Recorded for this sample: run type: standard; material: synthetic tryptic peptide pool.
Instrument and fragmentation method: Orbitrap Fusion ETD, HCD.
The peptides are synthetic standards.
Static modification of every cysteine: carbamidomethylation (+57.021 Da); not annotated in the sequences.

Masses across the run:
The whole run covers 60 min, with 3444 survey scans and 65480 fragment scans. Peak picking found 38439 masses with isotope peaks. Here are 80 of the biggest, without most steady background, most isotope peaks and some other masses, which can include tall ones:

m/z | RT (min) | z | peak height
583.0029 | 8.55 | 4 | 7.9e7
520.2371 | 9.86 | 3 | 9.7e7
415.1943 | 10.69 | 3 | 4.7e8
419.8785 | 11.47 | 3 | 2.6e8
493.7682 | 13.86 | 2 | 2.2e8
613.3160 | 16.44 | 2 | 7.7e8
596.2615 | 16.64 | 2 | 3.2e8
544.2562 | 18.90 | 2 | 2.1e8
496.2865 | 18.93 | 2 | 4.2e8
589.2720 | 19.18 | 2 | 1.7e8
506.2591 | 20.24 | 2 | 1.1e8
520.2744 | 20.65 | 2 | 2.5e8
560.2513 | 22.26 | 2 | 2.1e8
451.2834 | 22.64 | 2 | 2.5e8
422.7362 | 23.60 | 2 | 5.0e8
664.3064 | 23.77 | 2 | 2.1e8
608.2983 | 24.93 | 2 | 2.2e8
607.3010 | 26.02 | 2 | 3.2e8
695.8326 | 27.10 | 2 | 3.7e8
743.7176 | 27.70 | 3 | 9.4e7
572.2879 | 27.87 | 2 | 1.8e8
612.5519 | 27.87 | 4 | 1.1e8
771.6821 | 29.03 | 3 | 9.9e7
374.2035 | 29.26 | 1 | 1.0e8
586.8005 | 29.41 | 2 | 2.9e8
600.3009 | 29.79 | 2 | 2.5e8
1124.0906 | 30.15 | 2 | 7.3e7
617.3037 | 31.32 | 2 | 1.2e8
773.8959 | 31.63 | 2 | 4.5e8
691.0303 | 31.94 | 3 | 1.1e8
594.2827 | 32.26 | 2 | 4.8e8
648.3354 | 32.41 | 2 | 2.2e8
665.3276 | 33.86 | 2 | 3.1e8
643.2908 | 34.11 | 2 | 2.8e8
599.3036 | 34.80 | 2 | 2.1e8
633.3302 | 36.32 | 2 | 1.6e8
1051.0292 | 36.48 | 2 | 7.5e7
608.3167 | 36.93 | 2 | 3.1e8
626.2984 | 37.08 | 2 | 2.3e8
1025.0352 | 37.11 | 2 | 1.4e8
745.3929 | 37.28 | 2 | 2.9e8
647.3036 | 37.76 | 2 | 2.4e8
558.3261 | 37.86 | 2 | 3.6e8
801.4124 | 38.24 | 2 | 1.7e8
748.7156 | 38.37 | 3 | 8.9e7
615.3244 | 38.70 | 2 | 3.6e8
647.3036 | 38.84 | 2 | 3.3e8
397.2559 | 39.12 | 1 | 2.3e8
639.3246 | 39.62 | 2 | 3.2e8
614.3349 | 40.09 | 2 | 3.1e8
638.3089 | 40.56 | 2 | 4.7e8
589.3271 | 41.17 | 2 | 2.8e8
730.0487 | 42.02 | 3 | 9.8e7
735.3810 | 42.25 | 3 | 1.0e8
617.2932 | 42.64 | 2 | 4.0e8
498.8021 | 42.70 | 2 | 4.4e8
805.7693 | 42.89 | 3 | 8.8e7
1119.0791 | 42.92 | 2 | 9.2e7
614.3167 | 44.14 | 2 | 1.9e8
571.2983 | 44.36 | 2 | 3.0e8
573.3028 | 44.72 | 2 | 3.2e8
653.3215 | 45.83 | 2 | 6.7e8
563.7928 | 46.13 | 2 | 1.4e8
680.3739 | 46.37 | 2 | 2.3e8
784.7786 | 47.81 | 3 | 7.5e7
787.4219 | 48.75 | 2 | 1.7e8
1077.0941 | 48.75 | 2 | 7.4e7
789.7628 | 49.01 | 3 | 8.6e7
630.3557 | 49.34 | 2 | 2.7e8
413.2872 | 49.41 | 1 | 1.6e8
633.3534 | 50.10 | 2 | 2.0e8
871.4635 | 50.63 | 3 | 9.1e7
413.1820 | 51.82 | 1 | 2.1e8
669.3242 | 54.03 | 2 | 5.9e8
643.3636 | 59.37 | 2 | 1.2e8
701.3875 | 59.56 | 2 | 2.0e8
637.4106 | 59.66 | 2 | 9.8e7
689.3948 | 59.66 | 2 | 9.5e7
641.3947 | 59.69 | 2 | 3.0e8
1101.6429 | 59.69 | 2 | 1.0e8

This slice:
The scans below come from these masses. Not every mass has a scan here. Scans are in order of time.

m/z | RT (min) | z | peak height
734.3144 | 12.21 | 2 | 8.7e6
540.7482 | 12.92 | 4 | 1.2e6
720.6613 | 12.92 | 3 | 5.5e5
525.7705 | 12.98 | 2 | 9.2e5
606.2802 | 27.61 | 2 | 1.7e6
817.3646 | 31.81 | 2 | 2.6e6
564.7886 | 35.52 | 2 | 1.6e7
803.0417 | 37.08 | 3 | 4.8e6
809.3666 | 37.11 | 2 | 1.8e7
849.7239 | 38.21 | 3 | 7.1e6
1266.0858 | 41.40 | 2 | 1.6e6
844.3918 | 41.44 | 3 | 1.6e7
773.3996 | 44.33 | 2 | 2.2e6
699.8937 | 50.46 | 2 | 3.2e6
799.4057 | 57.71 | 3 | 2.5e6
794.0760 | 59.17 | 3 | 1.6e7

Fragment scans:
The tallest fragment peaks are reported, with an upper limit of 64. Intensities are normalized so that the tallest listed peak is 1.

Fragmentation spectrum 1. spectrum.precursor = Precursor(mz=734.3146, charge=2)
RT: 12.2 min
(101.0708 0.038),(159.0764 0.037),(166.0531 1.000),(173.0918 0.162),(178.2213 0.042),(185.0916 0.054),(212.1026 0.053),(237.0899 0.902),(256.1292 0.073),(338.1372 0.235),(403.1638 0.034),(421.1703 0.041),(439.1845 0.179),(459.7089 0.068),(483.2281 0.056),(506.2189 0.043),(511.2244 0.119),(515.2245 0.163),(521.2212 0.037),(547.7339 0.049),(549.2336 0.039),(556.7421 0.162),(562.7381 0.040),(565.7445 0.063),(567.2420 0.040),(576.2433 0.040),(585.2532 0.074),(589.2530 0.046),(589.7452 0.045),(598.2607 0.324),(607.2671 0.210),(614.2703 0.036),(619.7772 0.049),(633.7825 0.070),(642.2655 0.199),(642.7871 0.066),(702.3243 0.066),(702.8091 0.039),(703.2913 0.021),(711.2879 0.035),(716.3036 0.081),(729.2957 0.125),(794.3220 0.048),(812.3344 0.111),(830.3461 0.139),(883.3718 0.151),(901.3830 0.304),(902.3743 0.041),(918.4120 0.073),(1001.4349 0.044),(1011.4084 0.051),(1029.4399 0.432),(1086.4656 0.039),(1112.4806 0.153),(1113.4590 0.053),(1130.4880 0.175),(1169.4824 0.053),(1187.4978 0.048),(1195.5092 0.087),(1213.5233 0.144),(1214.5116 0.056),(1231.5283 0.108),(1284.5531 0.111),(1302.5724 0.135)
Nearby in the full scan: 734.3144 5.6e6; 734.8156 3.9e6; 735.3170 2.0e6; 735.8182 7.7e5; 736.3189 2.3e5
Assignment: ASASGHMSTAQTTAM(ox) (confidence 99%)
Identified fragments: imm(Q) = 101.0708, b2 = 159.0764, y1 = 166.0531, y2-CH4SO = 173.0918, b3-H2O = 212.1026, y2 = 237.0899, y3 = 338.1372, y4-H2O = 421.1703, y4 = 439.1845, a6 = 483.2281, b11-H2O++ = 506.2189, b6 = 511.2244, b11++ = 515.2245, y10++ = 547.7339, y5-H2O = 549.2336, b12-H2O++ = 556.7421, b12++ = 565.7445, y5 = 567.2420, y11++ = 576.2433, b13-H2O++ = 607.2671, a7 = 614.2703, b7 = 642.2655, b14-H2O++ = 642.7871, b8-H2O = 711.2879, b8 = 729.2957, b9-H2O = 812.3344, b9 = 830.3461, b10-H2O = 883.3718, b10 = 901.3830, b10 iso1 = 902.3743, a11 = 1001.4349, b11 = 1029.4399, b12-H2O = 1112.4806, b12-NH3 = 1113.4590, b12 = 1130.4880, b13-H2O = 1213.5233, b13-NH3 = 1214.5116, b13 = 1231.5283, b14-H2O = 1284.5531, b14 = 1302.5724

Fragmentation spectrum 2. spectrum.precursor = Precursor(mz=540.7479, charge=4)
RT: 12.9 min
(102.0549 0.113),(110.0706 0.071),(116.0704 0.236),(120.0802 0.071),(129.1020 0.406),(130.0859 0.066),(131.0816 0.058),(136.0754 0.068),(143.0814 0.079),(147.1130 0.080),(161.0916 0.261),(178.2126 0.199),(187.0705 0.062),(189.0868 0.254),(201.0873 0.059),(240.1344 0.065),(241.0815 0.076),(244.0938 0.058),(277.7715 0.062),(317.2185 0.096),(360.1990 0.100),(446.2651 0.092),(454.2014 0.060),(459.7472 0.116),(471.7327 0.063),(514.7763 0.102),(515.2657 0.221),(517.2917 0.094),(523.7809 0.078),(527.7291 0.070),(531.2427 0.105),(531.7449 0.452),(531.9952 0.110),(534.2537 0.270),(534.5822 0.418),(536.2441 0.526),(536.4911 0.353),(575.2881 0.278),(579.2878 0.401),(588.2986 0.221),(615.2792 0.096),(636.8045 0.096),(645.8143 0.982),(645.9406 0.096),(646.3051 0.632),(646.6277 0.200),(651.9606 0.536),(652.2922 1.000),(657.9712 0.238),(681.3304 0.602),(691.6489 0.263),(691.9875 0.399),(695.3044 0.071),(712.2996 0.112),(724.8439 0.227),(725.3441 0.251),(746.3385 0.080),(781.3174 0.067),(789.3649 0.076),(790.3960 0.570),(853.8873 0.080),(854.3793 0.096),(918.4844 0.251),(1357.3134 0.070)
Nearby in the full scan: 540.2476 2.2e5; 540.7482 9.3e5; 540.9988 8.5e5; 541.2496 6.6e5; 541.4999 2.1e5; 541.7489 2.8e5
Assignment: STQHEESADEQKGSEAEGLK (confidence 99%)
Identified fragments: imm(E) = 102.0549, imm(H) = 110.0706, y1-H2O = 129.1020, y1-NH3 = 130.0859, y1 = 147.1130, a2 = 161.0916, internal AD = 187.0705, b2 = 189.0868, internal EA = 201.0873, y3 = 317.2185, y4 = 446.2651, b4 = 454.2014, y9++ = 459.7472, y10-H2O++ = 514.7763, y10-NH3++ = 515.2657, y5 = 517.2917, y10++ = 523.7809, p-H2O++++ = 536.2441, p-NH3++++ = 536.4911, y11-H2O++ = 579.2878, y11++ = 588.2986, y12-H2O++ = 636.8045, y12++ = 645.8143, y12++ iso1 = 646.3051, y18+++ = 657.9712, y13++ = 681.3304, y19+++ = 691.6489, y19+++ iso1 = 691.9875, b6 = 712.2996, y14++ = 724.8439, y14++ iso1 = 725.3441, b7-H2O = 781.3174, y15++ = 789.3649, y8 = 790.3960, y16++ = 853.8873, y16++ iso1 = 854.3793, y9 = 918.4844

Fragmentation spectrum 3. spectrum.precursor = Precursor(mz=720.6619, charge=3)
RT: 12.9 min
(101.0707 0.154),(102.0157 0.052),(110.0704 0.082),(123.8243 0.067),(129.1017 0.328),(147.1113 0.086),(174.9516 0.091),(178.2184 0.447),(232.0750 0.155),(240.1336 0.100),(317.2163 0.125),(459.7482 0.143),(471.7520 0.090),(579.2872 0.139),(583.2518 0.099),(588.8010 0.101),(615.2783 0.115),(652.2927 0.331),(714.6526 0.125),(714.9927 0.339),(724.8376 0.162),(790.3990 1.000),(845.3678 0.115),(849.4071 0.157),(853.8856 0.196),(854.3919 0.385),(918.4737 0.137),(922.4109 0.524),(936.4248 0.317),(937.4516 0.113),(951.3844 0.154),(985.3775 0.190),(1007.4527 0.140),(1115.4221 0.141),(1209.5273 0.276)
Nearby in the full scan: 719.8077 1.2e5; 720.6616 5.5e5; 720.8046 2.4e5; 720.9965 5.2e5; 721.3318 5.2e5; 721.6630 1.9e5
Same neutral mass as scan 2, at another charge and at about the same time. The peaks in common include that scan's y1, y3, y8, y9, y9++, y14++ and y16++.
Assignment: STQHEESADEQKGSEAEGLK (confidence 90%)
Identified fragments: imm(Q) = 101.0707, imm(H) = 110.0704, y1-H2O = 129.1017, y1 = 147.1113, y3 = 317.2163, y9++ = 459.7482, y11-H2O++ = 579.2872, b5 = 583.2518, y17+++ = 615.2783, p-H2O+++ = 714.6526, p-NH3+++ = 714.9927, y14++ = 724.8376, y8 = 790.3990, y16-NH3++ = 845.3678, y16++ = 853.8856, y16++ iso1 = 854.3919, y9 = 918.4737, b17++ = 922.4109, b9 = 985.3775, b19++ = 1007.4527

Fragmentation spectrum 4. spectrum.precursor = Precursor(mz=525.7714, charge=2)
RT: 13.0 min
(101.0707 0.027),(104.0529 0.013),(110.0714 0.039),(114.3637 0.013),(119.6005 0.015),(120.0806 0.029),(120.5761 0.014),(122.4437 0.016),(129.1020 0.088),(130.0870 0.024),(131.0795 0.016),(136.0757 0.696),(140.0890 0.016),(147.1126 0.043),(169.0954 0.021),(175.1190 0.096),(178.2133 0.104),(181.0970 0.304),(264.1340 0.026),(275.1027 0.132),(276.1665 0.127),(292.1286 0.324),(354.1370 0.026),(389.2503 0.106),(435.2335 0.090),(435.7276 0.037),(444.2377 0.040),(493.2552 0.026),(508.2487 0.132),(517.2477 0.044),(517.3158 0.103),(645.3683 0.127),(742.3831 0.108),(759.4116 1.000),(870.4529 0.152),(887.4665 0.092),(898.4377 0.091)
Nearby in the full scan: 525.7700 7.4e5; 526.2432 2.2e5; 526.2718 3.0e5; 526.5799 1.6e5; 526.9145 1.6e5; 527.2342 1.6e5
Assignment: YQNQQITR (confidence 99%)
Identified fragments: imm(Q) = 101.0707, imm(Y) = 136.0757, y1 = 175.1190, a2 = 264.1340, b2-NH3 = 275.1027, y2 = 276.1665, b2 = 292.1286, y3 = 389.2503, y7-H2O++ = 435.2335, y7-NH3++ = 435.7276, y7++ = 444.2377, y5 = 645.3683, y6-NH3 = 742.3831, y6 = 759.4116, y7 = 887.4665

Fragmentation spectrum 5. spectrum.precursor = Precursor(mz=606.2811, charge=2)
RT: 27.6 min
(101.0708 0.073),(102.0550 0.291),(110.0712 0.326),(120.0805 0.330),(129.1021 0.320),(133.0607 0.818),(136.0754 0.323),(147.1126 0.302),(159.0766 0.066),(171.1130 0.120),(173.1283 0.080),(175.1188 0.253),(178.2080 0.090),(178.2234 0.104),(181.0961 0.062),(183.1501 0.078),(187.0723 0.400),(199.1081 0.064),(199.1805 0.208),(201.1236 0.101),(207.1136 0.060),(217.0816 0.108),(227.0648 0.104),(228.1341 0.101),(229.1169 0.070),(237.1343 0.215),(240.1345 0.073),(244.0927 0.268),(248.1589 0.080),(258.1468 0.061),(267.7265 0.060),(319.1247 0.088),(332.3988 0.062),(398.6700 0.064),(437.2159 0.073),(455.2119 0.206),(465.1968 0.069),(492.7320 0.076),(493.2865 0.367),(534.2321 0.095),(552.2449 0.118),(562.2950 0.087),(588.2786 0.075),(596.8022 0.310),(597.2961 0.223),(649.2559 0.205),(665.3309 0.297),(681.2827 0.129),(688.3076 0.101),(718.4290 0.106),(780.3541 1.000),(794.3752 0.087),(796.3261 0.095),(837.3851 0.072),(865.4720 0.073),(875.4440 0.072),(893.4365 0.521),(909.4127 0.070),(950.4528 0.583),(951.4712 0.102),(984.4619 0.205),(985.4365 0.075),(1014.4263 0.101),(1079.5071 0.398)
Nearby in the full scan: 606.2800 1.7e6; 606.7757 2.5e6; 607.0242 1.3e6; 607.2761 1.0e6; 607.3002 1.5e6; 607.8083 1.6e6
Assignment: VHAEDLDLGEN (confidence 99%)
Identified fragments: imm(E) = 102.0550, imm(H) = 110.0712, y1 = 133.0607, internal GE-CO = 159.0766, internal LG = 171.1130, internal GE = 187.0723, internal DL-CO = 201.1236, internal DL = 229.1169, b2 = 237.1343, y2-H2O = 244.0927, y3 = 319.1247, b4 = 437.2159, b5-H2O = 534.2321, b5 = 552.2449, b6 = 665.3309, b7 = 780.3541, b8 = 893.4365, b9 = 950.4528, b9 iso1 = 951.4712, b10 = 1079.5071

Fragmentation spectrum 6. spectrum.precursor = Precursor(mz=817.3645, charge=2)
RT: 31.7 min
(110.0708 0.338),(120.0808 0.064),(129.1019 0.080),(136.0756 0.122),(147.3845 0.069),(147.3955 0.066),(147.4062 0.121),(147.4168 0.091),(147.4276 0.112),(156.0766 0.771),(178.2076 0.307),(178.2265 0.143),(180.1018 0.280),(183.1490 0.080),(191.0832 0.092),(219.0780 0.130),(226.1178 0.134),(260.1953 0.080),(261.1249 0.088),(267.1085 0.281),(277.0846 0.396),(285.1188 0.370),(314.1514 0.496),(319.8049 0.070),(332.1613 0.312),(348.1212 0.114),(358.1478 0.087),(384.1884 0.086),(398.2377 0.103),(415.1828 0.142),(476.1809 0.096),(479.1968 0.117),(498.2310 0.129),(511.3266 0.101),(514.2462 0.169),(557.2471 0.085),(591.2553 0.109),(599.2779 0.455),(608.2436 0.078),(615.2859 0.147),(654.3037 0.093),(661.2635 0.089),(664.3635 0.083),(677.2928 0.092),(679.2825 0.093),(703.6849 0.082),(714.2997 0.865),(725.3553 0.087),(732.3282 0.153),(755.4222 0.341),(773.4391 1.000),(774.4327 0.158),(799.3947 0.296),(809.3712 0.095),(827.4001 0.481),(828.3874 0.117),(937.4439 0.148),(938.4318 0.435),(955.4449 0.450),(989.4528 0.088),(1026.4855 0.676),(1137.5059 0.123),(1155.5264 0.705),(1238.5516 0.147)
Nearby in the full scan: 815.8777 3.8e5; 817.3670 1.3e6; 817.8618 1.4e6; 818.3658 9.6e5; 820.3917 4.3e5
Assignment: MSLM(ox)EAQIDTNVEH (confidence 99%)
Identified fragments: imm(H) = 110.0708, y1 = 156.0766, a2 = 191.0832, b2 = 219.0780, internal LM(ox) = 261.1249, y2-H2O = 267.1085, internal M(ox)E = 277.0846, y2 = 285.1188, b3-H2O = 314.1514, b3 = 332.1613, internal M(ox)EA = 348.1212, y3 = 384.1884, internal M(ox)EAQ = 476.1809, b4 = 479.1968, y4 = 498.2310, y5 = 599.2779, b5 = 608.2436, b6-CH4SO = 615.2859, b6-H2O = 661.2635, b6 = 679.2825, y6 = 714.2997, y7-H2O = 809.3712, y7 = 827.4001, y8-H2O = 937.4439, y8-NH3 = 938.4318, y8 = 955.4449, y9 = 1026.4855, y10-H2O = 1137.5059, y10 = 1155.5264, y11-CH4SO = 1238.5516

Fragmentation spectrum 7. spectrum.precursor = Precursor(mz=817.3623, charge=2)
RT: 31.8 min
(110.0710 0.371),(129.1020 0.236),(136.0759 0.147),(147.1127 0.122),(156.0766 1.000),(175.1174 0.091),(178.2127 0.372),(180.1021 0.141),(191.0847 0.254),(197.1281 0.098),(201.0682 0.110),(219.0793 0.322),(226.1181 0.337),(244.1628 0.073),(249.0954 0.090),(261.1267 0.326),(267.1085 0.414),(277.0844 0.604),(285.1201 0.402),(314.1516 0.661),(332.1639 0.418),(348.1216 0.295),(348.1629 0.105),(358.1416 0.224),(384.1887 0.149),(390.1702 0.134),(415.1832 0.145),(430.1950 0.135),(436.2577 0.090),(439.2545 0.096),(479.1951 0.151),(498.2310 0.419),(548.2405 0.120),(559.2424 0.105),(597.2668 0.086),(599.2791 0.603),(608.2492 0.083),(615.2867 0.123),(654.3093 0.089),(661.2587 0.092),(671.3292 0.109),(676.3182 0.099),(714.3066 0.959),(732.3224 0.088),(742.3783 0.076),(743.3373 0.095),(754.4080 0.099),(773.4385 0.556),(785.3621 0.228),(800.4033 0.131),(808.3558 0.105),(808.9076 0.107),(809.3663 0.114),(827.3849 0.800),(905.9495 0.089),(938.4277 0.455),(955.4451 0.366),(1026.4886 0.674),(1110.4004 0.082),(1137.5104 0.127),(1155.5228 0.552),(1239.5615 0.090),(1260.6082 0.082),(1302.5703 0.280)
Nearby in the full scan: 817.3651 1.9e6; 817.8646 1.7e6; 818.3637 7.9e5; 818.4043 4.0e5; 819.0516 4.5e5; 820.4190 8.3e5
Same precursor as scan 6 and at about the same time. Shared peaks include scan 6's y3, y4, y5, y6, y7, y8, y9 and y10.
Assignment: MSLM(ox)EAQIDTNVEH (confidence 99%)
Identified fragments: imm(H) = 110.0710, y1 = 156.0766, a2 = 191.0847, b2-H2O = 201.0682, b2 = 219.0793, internal M(ox)E-CO = 249.0954, internal LM(ox) = 261.1267, y2-H2O = 267.1085, internal M(ox)E = 277.0844, y2 = 285.1201, b3-H2O = 314.1516, b3 = 332.1639, internal M(ox)EA = 348.1216, internal SLM(ox) = 348.1629, y3 = 384.1887, internal LM(ox)E = 390.1702, internal DTNV = 430.1950, b4 = 479.1951, y4 = 498.2310, y5 = 599.2791, b5 = 608.2492, b6-CH4SO = 615.2867, b6-H2O = 661.2587, y6 = 714.3066, y13-NH3++ = 743.3373, p-CH4SO++ = 785.3621, p-H2O++ = 808.3558, y7-H2O = 809.3663, y7 = 827.3849, y8-NH3 = 938.4277, y8 = 955.4451, y9 = 1026.4886, y10-H2O = 1137.5104, y10 = 1155.5228, y11 = 1302.5703

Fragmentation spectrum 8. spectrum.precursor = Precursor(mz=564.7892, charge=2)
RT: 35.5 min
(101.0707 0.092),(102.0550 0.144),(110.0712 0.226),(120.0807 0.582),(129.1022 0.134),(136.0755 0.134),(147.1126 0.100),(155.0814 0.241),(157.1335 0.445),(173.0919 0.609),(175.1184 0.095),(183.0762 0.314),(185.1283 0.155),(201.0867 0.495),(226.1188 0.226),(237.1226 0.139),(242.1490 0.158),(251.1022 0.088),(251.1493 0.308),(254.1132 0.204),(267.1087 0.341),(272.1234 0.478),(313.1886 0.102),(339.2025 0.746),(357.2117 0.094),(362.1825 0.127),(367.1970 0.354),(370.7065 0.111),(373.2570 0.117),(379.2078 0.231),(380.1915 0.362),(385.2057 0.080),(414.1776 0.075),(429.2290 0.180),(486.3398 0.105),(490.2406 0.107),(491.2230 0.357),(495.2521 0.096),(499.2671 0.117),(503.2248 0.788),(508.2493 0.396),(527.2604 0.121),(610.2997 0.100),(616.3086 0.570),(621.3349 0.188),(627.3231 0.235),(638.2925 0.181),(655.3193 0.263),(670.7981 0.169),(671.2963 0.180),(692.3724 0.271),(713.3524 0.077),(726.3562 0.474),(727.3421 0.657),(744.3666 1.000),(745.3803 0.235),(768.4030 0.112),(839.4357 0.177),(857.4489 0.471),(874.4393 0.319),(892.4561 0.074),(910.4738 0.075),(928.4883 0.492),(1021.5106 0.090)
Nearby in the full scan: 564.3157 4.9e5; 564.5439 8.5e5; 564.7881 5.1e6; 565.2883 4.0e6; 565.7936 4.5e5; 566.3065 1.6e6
Assignment: EAAIQLHEFA (confidence 99%)
Identified fragments: imm(Q) = 101.0707, a1 = 102.0550, imm(H) = 110.0712, imm(F) = 120.0807, internal AI-CO = 157.1335, a2 = 173.0919, b2-H2O = 183.0762, internal AI = 185.1283, b2 = 201.0867, y2 = 237.1226, internal IQ = 242.1490, internal LH = 251.1493, b3-H2O = 254.1132, internal HE = 267.1087, b3 = 272.1234, internal AIQ = 313.1886, a4 = 357.2117, internal LHE-H2O = 362.1825, b4-H2O = 367.1970, internal QLH = 379.2078, internal LHE = 380.1915, b4 = 385.2057, internal HEF = 414.1776, y7++ = 429.2290, b5-H2O = 495.2521, y4 = 503.2248, internal QLHE = 508.2493, internal LHEF = 527.2604, y5 = 616.3086, y6-H2O = 726.3562, y6-NH3 = 727.3421, y6 = 744.3666, y6 iso1 = 745.3803, y7-H2O = 839.4357, y7 = 857.4489, b8-H2O = 874.4393, b8 = 892.4561, y8-H2O = 910.4738, y8 = 928.4883, b9-H2O = 1021.5106

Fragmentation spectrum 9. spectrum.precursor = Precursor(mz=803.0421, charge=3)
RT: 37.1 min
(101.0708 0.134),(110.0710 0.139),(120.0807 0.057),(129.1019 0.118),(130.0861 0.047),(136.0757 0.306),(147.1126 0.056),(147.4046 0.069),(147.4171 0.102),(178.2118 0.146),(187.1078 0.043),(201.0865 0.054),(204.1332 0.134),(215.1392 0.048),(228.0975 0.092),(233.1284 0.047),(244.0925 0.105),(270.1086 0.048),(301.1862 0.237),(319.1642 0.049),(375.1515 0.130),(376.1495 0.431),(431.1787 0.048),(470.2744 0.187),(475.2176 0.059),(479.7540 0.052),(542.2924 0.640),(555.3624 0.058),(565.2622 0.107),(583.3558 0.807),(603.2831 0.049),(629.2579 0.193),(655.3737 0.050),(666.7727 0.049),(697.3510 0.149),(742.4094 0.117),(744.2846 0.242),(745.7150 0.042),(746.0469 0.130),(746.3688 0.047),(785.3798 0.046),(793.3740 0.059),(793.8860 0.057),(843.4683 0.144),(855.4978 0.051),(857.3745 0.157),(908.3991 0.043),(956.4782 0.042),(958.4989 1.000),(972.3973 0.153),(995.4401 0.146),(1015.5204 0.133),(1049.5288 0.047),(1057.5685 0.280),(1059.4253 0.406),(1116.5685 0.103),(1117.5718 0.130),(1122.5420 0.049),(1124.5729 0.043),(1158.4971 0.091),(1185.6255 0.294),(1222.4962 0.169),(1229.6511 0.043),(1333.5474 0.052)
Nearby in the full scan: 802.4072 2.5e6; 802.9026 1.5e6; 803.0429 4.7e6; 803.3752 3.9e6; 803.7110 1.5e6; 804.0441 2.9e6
Assignment: RLAEIPYDVQYSDIDYM(ox)DGK (confidence 99%)
Identified fragments: imm(Q) = 101.0708, y1-H2O = 129.1019, y1-NH3 = 130.0861, imm(Y) = 136.0757, y1 = 147.1126, y2-NH3 = 187.1078, internal AE = 201.0865, y2 = 204.1332, y3 = 319.1642, internal PYD = 376.1495, internal SDID = 431.1787, b4 = 470.2744, internal PYDV = 475.2176, b8++ = 479.7540, a5 = 555.3624, y5-CH4SO = 565.2622, b5 = 583.3558, internal PYDVQ = 603.2831, y5 = 629.2579, y11-H2O++ = 666.7727, y6 = 744.2846, y7-CH4SO = 793.3740, b7 = 843.4683, y7 = 857.3745, y8-CH4SO = 908.3991, b8 = 958.4989, y8 = 972.3973, y9-CH4SO = 995.4401, b9 = 1057.5685, y9 = 1059.4253, y10-CH4SO = 1158.4971, b10 = 1185.6255, y10 = 1222.4962

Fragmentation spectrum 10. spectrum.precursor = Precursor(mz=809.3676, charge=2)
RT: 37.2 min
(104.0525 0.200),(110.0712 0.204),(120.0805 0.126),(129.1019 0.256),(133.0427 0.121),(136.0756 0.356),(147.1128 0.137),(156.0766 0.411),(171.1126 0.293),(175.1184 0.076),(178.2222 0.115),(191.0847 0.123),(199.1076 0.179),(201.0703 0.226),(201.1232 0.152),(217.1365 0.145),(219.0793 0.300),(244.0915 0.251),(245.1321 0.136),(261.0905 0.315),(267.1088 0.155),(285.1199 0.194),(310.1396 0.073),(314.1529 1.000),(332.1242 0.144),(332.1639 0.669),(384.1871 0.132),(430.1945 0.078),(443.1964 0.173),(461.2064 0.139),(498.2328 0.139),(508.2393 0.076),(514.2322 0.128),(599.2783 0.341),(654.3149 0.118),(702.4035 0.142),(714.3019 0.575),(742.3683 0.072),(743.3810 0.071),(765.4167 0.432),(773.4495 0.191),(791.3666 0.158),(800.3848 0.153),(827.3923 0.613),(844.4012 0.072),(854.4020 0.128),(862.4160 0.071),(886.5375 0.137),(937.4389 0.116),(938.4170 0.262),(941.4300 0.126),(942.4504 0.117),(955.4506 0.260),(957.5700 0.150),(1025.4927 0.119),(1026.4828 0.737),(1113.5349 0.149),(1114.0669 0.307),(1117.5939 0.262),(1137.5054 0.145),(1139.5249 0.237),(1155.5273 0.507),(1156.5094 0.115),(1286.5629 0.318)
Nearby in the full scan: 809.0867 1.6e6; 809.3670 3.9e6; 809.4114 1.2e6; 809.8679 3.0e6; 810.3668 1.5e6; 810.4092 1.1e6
Relative to scan 7, this peptide measures about 15.99 Da lighter. Shared peaks include scan 7's y3, y4, y5, y6, y7, y8, y9 and y10. Shifted by that mass: scan 7's y11 to 1286.5629.
Assignment: MSLMEAQIDTNVEH (confidence 99%)
Identified fragments: imm(M) = 104.0525, imm(H) = 110.0712, y1 = 156.0766, a2 = 191.0847, b2-H2O = 201.0703, internal SL = 201.1232, internal LM-CO = 217.1365, b2 = 219.0793, internal LM = 245.1321, internal ME = 261.0905, y2-H2O = 267.1088, y2 = 285.1199, b3-H2O = 314.1529, internal MEA = 332.1242, b3 = 332.1639, y3 = 384.1871, internal DTNV = 430.1945, internal SLME = 461.2064, y4 = 498.2328, y5 = 599.2783, y6 = 714.3019, y7 = 827.3923, y8-H2O = 937.4389, y8-NH3 = 938.4170, y8 = 955.4506, y9 = 1026.4828, y10-H2O = 1137.5054, y10 = 1155.5273, y11 = 1286.5629

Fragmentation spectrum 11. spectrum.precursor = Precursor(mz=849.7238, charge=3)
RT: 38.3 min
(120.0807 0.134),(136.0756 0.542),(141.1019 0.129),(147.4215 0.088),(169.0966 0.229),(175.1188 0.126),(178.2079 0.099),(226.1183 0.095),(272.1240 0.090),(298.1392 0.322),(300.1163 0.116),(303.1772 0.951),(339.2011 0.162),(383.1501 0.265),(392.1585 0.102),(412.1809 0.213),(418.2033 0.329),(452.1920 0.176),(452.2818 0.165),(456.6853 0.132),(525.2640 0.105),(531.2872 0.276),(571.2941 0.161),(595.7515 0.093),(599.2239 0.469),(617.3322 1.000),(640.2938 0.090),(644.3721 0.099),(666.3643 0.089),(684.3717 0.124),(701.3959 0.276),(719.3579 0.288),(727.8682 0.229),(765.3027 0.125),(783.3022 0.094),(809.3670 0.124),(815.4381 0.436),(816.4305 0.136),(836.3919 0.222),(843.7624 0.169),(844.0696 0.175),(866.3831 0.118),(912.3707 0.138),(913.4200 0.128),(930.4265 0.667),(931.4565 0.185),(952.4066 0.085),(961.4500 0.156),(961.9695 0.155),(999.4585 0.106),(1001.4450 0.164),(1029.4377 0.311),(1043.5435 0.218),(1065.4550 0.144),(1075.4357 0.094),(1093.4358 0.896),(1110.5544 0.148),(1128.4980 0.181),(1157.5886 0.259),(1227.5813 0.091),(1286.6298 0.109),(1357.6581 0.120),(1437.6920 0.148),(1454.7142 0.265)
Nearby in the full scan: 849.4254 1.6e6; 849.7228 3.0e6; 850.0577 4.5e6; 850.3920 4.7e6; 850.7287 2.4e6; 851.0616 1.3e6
Assignment: HGEQM(ox)PSFYPAENLDNGLIDQR (confidence 99%)
Identified fragments: imm(F) = 120.0807, imm(Y) = 136.0756, internal PA-CO = 141.1019, internal PA = 169.0966, y1 = 175.1188, internal PAE = 298.1392, b5++ = 300.1163, y2 = 303.1772, b7-H2O++ = 383.1501, b7++ = 392.1585, internal PAEN = 412.1809, y3 = 418.2033, b4 = 452.1920, b8-H2O++ = 456.6853, internal PAENL = 525.2640, y4 = 531.2872, b10++ = 595.7515, b5 = 599.2239, internal PAENLD = 640.2938, y5 = 644.3721, y6-NH3 = 684.3717, y6 = 701.3959, y13-NH3++ = 719.3579, y13++ = 727.8682, b7-H2O = 765.3027, b7 = 783.3022, b14++ = 809.3670, y7 = 815.4381, y7 iso1 = 816.4305, b8-CH4SO = 866.3831, b8-H2O = 912.3707, b17++ = 952.4066, b9-CH4SO = 1029.4377, y9 = 1043.5435, a9 = 1065.4550, b9-H2O = 1075.4357, b9 = 1093.4358, y10 = 1157.5886, y11 = 1286.6298, y12 = 1357.6581, y13-NH3 = 1437.6920, y13 = 1454.7142

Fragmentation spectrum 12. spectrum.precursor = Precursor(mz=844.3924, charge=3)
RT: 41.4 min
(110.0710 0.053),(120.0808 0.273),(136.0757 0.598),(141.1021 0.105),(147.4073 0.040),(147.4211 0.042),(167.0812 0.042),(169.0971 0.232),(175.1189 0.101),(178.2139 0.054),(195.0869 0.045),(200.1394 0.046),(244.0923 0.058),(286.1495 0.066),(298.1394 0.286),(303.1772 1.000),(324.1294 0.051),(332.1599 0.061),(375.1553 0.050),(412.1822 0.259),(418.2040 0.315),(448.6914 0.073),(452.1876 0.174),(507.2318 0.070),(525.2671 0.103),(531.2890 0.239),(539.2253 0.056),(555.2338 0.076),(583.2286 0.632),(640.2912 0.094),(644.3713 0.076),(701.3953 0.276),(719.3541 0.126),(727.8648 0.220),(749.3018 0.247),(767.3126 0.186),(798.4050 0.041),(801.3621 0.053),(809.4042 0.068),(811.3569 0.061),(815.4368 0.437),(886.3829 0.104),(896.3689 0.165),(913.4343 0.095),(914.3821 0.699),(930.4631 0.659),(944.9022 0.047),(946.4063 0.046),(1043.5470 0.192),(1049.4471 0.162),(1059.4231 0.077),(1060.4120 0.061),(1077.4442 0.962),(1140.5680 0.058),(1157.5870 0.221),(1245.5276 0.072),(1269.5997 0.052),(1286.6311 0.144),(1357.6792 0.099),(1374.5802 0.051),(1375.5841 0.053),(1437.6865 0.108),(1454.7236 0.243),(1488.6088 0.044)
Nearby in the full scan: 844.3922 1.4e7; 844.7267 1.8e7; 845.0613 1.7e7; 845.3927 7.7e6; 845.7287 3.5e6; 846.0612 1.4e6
Compared with scan 11, this peptide measures about 15.99 Da lighter. The peaks in common include scan 11's y6, y7, y9, y10, y11, y12, y13 and y13++. Moved by the same mass, divided by the ion's charge: that scan's b5 to 583.2286, b7 to 767.3126, b9 to 1077.4442, b14++ to 801.3621.
Assignment: HGEQMPSFYPAENLDNGLIDQR (confidence 99%)
Identified fragments: imm(H) = 110.0710, imm(F) = 120.0808, imm(Y) = 136.0757, internal PA-CO = 141.1021, internal PA = 169.0971, y1 = 175.1189, b2 = 195.0869, internal EN = 244.0923, y2-NH3 = 286.1495, internal PAE = 298.1394, y2 = 303.1772, b3 = 324.1294, internal PSF = 332.1599, b7-H2O++ = 375.1553, internal PAEN = 412.1822, y3 = 418.2040, b8-H2O++ = 448.6914, b4 = 452.1876, internal PAENL = 525.2671, y4 = 531.2890, b9++ = 539.2253, a5 = 555.2338, b5 = 583.2286, internal PAENLD = 640.2912, y5 = 644.3713, y6 = 701.3953, y13-NH3++ = 719.3541, y13++ = 727.8648, b7-H2O = 749.3018, b7 = 767.3126, y7-NH3 = 798.4050, b14++ = 801.3621, y7 = 815.4368, a8 = 886.3829, b8-H2O = 896.3689, y8-NH3 = 913.4343, b8 = 914.3821, y8 = 930.4631, y9 = 1043.5470, a9 = 1049.4471, b9-NH3 = 1060.4120, b9 = 1077.4442, y10-NH3 = 1140.5680, y10 = 1157.5870, b11 = 1245.5276, y11-NH3 = 1269.5997, y11 = 1286.6311, y12 = 1357.6792, b12 = 1374.5802, b12 iso1 = 1375.5841, y13-NH3 = 1437.6865, y13 = 1454.7236, b13 = 1488.6088

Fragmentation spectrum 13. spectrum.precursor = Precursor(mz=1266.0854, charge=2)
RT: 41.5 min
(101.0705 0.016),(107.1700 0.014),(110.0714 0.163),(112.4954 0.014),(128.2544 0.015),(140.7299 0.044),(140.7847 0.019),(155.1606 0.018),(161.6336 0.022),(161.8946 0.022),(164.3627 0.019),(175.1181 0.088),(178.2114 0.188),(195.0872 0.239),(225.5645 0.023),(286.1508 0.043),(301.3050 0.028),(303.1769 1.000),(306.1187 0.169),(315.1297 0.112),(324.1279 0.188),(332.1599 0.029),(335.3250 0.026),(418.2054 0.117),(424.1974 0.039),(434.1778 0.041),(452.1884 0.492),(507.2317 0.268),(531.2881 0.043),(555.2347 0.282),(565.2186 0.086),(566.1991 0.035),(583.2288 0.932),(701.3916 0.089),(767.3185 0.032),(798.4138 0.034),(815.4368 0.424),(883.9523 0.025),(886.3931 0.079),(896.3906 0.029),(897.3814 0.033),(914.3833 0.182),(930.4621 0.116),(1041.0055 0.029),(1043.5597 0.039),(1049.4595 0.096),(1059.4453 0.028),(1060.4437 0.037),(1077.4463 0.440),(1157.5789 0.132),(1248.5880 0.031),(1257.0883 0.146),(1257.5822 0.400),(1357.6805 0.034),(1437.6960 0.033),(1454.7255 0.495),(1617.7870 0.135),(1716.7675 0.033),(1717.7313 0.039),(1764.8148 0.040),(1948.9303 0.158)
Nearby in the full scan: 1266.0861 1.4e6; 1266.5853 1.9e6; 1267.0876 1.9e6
The same neutral mass as scan 12, at another charge and at about the same time. Shared peaks include that scan's y4, y6, y7, y8, y9, y10, y12 and y13.
Assignment: HGEQMPSFYPAENLDNGLIDQR (confidence 99%)
Identified fragments: imm(Q) = 101.0705, imm(H) = 110.0714, y1 = 175.1181, b2 = 195.0872, y2-NH3 = 286.1508, y2 = 303.1769, b3-H2O = 306.1187, internal GEQ = 315.1297, b3 = 324.1279, internal PSF = 332.1599, y3 = 418.2054, a4 = 424.1974, b4-H2O = 434.1778, b4 = 452.1884, y4 = 531.2881, a5 = 555.2347, b5-H2O = 565.2186, b5-NH3 = 566.1991, b5 = 583.2288, y6 = 701.3916, b7 = 767.3185, y7-NH3 = 798.4138, y7 = 815.4368, a8 = 886.3931, b8 = 914.3833, y8 = 930.4621, y9 = 1043.5597, a9 = 1049.4595, b9-H2O = 1059.4453, b9 = 1077.4463, y10 = 1157.5789, p-H2O++ = 1257.0883, p-NH3++ = 1257.5822, y12 = 1357.6805, y13-NH3 = 1437.6960, y13 = 1454.7255, y14 = 1617.7870, y17 = 1948.9303

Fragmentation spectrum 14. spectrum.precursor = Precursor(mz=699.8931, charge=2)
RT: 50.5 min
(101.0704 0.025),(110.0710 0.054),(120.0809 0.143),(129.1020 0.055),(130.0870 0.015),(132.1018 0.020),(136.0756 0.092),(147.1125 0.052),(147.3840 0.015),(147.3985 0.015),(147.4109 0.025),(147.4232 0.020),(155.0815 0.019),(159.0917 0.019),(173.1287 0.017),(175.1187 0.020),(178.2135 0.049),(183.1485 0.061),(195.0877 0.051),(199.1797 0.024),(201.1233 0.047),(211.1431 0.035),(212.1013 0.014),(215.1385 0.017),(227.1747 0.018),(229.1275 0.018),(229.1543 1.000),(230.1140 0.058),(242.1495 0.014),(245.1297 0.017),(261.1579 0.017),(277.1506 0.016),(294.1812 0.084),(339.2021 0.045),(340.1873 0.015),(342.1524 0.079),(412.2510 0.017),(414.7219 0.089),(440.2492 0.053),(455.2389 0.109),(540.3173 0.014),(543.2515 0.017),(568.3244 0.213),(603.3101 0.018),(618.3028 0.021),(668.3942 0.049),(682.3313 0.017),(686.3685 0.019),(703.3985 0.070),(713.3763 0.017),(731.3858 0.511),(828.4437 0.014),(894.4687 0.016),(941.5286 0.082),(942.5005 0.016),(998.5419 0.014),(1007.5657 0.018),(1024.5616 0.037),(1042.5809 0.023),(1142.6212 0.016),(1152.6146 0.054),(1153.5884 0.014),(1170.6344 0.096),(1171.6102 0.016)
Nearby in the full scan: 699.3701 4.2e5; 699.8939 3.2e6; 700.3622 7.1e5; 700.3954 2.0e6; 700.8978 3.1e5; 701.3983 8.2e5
Assignment: GHFLLYPITQPL (confidence 99%)
Identified fragments: imm(Q) = 101.0704, imm(H) = 110.0710, imm(F) = 120.0809, y1 = 132.1018, imm(Y) = 136.0756, b2 = 195.0877, internal LL-CO = 199.1797, y2-H2O = 211.1431, internal TQ-H2O = 212.1013, internal IT = 215.1385, internal LL = 227.1747, y2 = 229.1543, internal TQ = 230.1140, internal FL = 261.1579, internal LY = 277.1506, y3-H2O = 339.2021, y3-NH3 = 340.1873, b3 = 342.1524, b7++ = 414.7219, y4-H2O = 440.2492, b4 = 455.2389, b5 = 568.3244, y6 = 668.3942, a6 = 703.3985, b6-H2O = 713.3763, b6 = 731.3858, b7 = 828.4437, b8 = 941.5286, b9-H2O = 1024.5616, b9 = 1042.5809, a10 = 1142.6212, b10-H2O = 1152.6146, b10-NH3 = 1153.5884, b10 = 1170.6344

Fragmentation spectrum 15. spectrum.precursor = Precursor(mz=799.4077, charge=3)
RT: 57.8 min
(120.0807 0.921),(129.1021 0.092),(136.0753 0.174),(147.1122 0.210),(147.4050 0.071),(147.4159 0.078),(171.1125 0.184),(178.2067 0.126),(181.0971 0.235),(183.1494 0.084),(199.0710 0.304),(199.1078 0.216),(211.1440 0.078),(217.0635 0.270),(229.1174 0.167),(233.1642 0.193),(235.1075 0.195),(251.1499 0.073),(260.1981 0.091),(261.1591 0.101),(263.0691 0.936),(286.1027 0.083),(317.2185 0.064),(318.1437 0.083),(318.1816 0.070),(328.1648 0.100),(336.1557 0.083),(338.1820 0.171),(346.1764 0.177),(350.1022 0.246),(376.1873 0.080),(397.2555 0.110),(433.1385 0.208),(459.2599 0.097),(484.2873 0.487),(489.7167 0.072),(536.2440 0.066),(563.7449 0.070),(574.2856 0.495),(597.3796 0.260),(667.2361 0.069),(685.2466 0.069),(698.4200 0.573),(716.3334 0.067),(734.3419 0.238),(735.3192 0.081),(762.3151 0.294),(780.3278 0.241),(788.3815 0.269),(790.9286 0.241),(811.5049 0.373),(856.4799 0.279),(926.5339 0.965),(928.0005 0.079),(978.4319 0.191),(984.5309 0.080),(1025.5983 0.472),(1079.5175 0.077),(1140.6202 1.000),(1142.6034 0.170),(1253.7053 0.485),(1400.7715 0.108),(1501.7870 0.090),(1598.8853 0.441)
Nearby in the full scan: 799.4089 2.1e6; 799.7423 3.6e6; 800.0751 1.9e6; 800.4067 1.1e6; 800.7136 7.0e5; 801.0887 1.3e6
Assignment: M(ox)DSTSFLPTFLDVDLTISHIK (confidence 99%)
Identified fragments: imm(F) = 120.0807, y1-H2O = 129.1021, y1 = 147.1122, internal PT-CO = 171.1125, internal PT-H2O = 181.0971, internal LP-CO = 183.1494, b2-CH4SO = 199.0710, internal PT = 199.1078, internal LP = 211.1440, internal LD = 229.1174, internal FL-CO = 233.1642, internal SF = 235.1075, internal HI = 251.1499, y2 = 260.1981, internal FL = 261.1591, b2 = 263.0691, b3-CH4SO = 286.1027, internal TSF-H2O = 318.1437, internal PTF-H2O = 328.1648, internal TSF = 336.1557, internal ISH = 338.1820, internal PTF = 346.1764, b3 = 350.1022, internal FLD = 376.1873, y3 = 397.2555, b4-H2O = 433.1385, internal FLPT = 459.2599, y4 = 484.2873, internal PTFLD = 574.2856, y5 = 597.3796, b6-H2O = 667.2361, b6 = 685.2466, y6 = 698.4200, b7-CH4SO = 734.3419, b7-H2O = 780.3278, y14-H2O++ = 790.9286, y7 = 811.5049, y15++ = 856.4799, y8 = 926.5339, b9-H2O = 978.4319, y9 = 1025.5983, b10-CH4SO = 1079.5175, y10 = 1140.6202, y11 = 1253.7053, y12 = 1400.7715, y14 = 1598.8853

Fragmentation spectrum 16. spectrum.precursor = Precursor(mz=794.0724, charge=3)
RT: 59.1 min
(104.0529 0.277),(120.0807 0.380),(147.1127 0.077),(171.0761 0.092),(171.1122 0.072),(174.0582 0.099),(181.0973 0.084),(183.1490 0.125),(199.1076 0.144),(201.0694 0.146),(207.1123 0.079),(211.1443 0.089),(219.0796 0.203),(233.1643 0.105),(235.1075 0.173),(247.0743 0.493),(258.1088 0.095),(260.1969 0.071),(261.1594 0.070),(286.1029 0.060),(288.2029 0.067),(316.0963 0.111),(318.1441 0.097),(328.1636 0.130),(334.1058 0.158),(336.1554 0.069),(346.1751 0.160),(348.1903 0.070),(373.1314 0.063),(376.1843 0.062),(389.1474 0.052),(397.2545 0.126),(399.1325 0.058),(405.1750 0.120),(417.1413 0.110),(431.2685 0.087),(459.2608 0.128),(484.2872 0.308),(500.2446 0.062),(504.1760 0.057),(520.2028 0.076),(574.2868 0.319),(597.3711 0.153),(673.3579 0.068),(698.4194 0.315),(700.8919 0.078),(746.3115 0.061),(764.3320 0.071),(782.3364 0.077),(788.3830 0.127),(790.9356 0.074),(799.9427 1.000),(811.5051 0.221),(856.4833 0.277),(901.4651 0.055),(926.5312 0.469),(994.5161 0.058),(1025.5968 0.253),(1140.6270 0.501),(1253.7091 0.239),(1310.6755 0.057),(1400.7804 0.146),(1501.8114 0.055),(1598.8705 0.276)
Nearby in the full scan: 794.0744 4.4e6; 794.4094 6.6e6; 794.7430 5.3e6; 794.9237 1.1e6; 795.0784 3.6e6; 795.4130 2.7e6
Relative to scan 15, the neutral mass is about 16.01 Da lighter. Shared peaks include that scan's y7, y8, y9, y10, y11, y12, y14 and y15++. Shifted by that mass: that scan's b3 to 334.1058.
Assignment: MDSTSFLPTFLDVDLTISHIK (confidence 99%)
Identified fragments: imm(M) = 104.0529, imm(F) = 120.0807, y1 = 147.1127, internal PT-CO = 171.1122, internal PT-H2O = 181.0973, internal LP-CO = 183.1490, internal PT = 199.1076, internal SF-CO = 207.1123, internal LP = 211.1443, a2 = 219.0796, internal FL-CO = 233.1643, internal SF = 235.1075, b2 = 247.0743, y2 = 260.1969, internal FL = 261.1594, b3-H2O = 316.0963, internal TSF-H2O = 318.1441, internal PTF-H2O = 328.1636, b3 = 334.1058, internal TSF = 336.1554, internal PTF = 346.1751, internal SFL = 348.1903, internal FLD = 376.1843, y3 = 397.2545, b4-H2O = 417.1413, internal FLPT = 459.2608, y4 = 484.2872, b5-H2O = 504.1760, internal PTFLD = 574.2868, y5 = 597.3711, internal PTFLDV = 673.3579, y6 = 698.4194, y12++ = 700.8919, b7-H2O = 764.3320, b7 = 782.3364, y14-H2O++ = 790.9356, y14++ = 799.9427, y7 = 811.5051, y15++ = 856.4833, y8 = 926.5312, y9 = 1025.5968, y10 = 1140.6270, y11 = 1253.7091, y12 = 1400.7804, y13 = 1501.8114, y14 = 1598.8705

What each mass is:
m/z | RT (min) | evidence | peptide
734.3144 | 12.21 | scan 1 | ASASGHMSTAQTTAM(ox)
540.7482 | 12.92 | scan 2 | STQHEESADEQKGSEAEGLK
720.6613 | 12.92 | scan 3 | STQHEESADEQKGSEAEGLK
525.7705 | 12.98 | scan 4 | YQNQQITR
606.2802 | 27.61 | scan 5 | VHAEDLDLGEN
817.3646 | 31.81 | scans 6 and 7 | MSLM(ox)EAQIDTNVEH
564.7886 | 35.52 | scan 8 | EAAIQLHEFA
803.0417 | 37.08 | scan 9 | RLAEIPYDVQYSDIDYM(ox)DGK
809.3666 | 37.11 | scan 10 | MSLMEAQIDTNVEH
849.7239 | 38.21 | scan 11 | HGEQM(ox)PSFYPAENLDNGLIDQR
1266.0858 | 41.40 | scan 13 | HGEQMPSFYPAENLDNGLIDQR
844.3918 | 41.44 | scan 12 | HGEQMPSFYPAENLDNGLIDQR
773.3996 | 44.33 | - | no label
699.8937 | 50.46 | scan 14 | GHFLLYPITQPL
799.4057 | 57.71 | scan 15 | M(ox)DSTSFLPTFLDVDLTISHIK
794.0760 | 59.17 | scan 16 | MDSTSFLPTFLDVDLTISHIK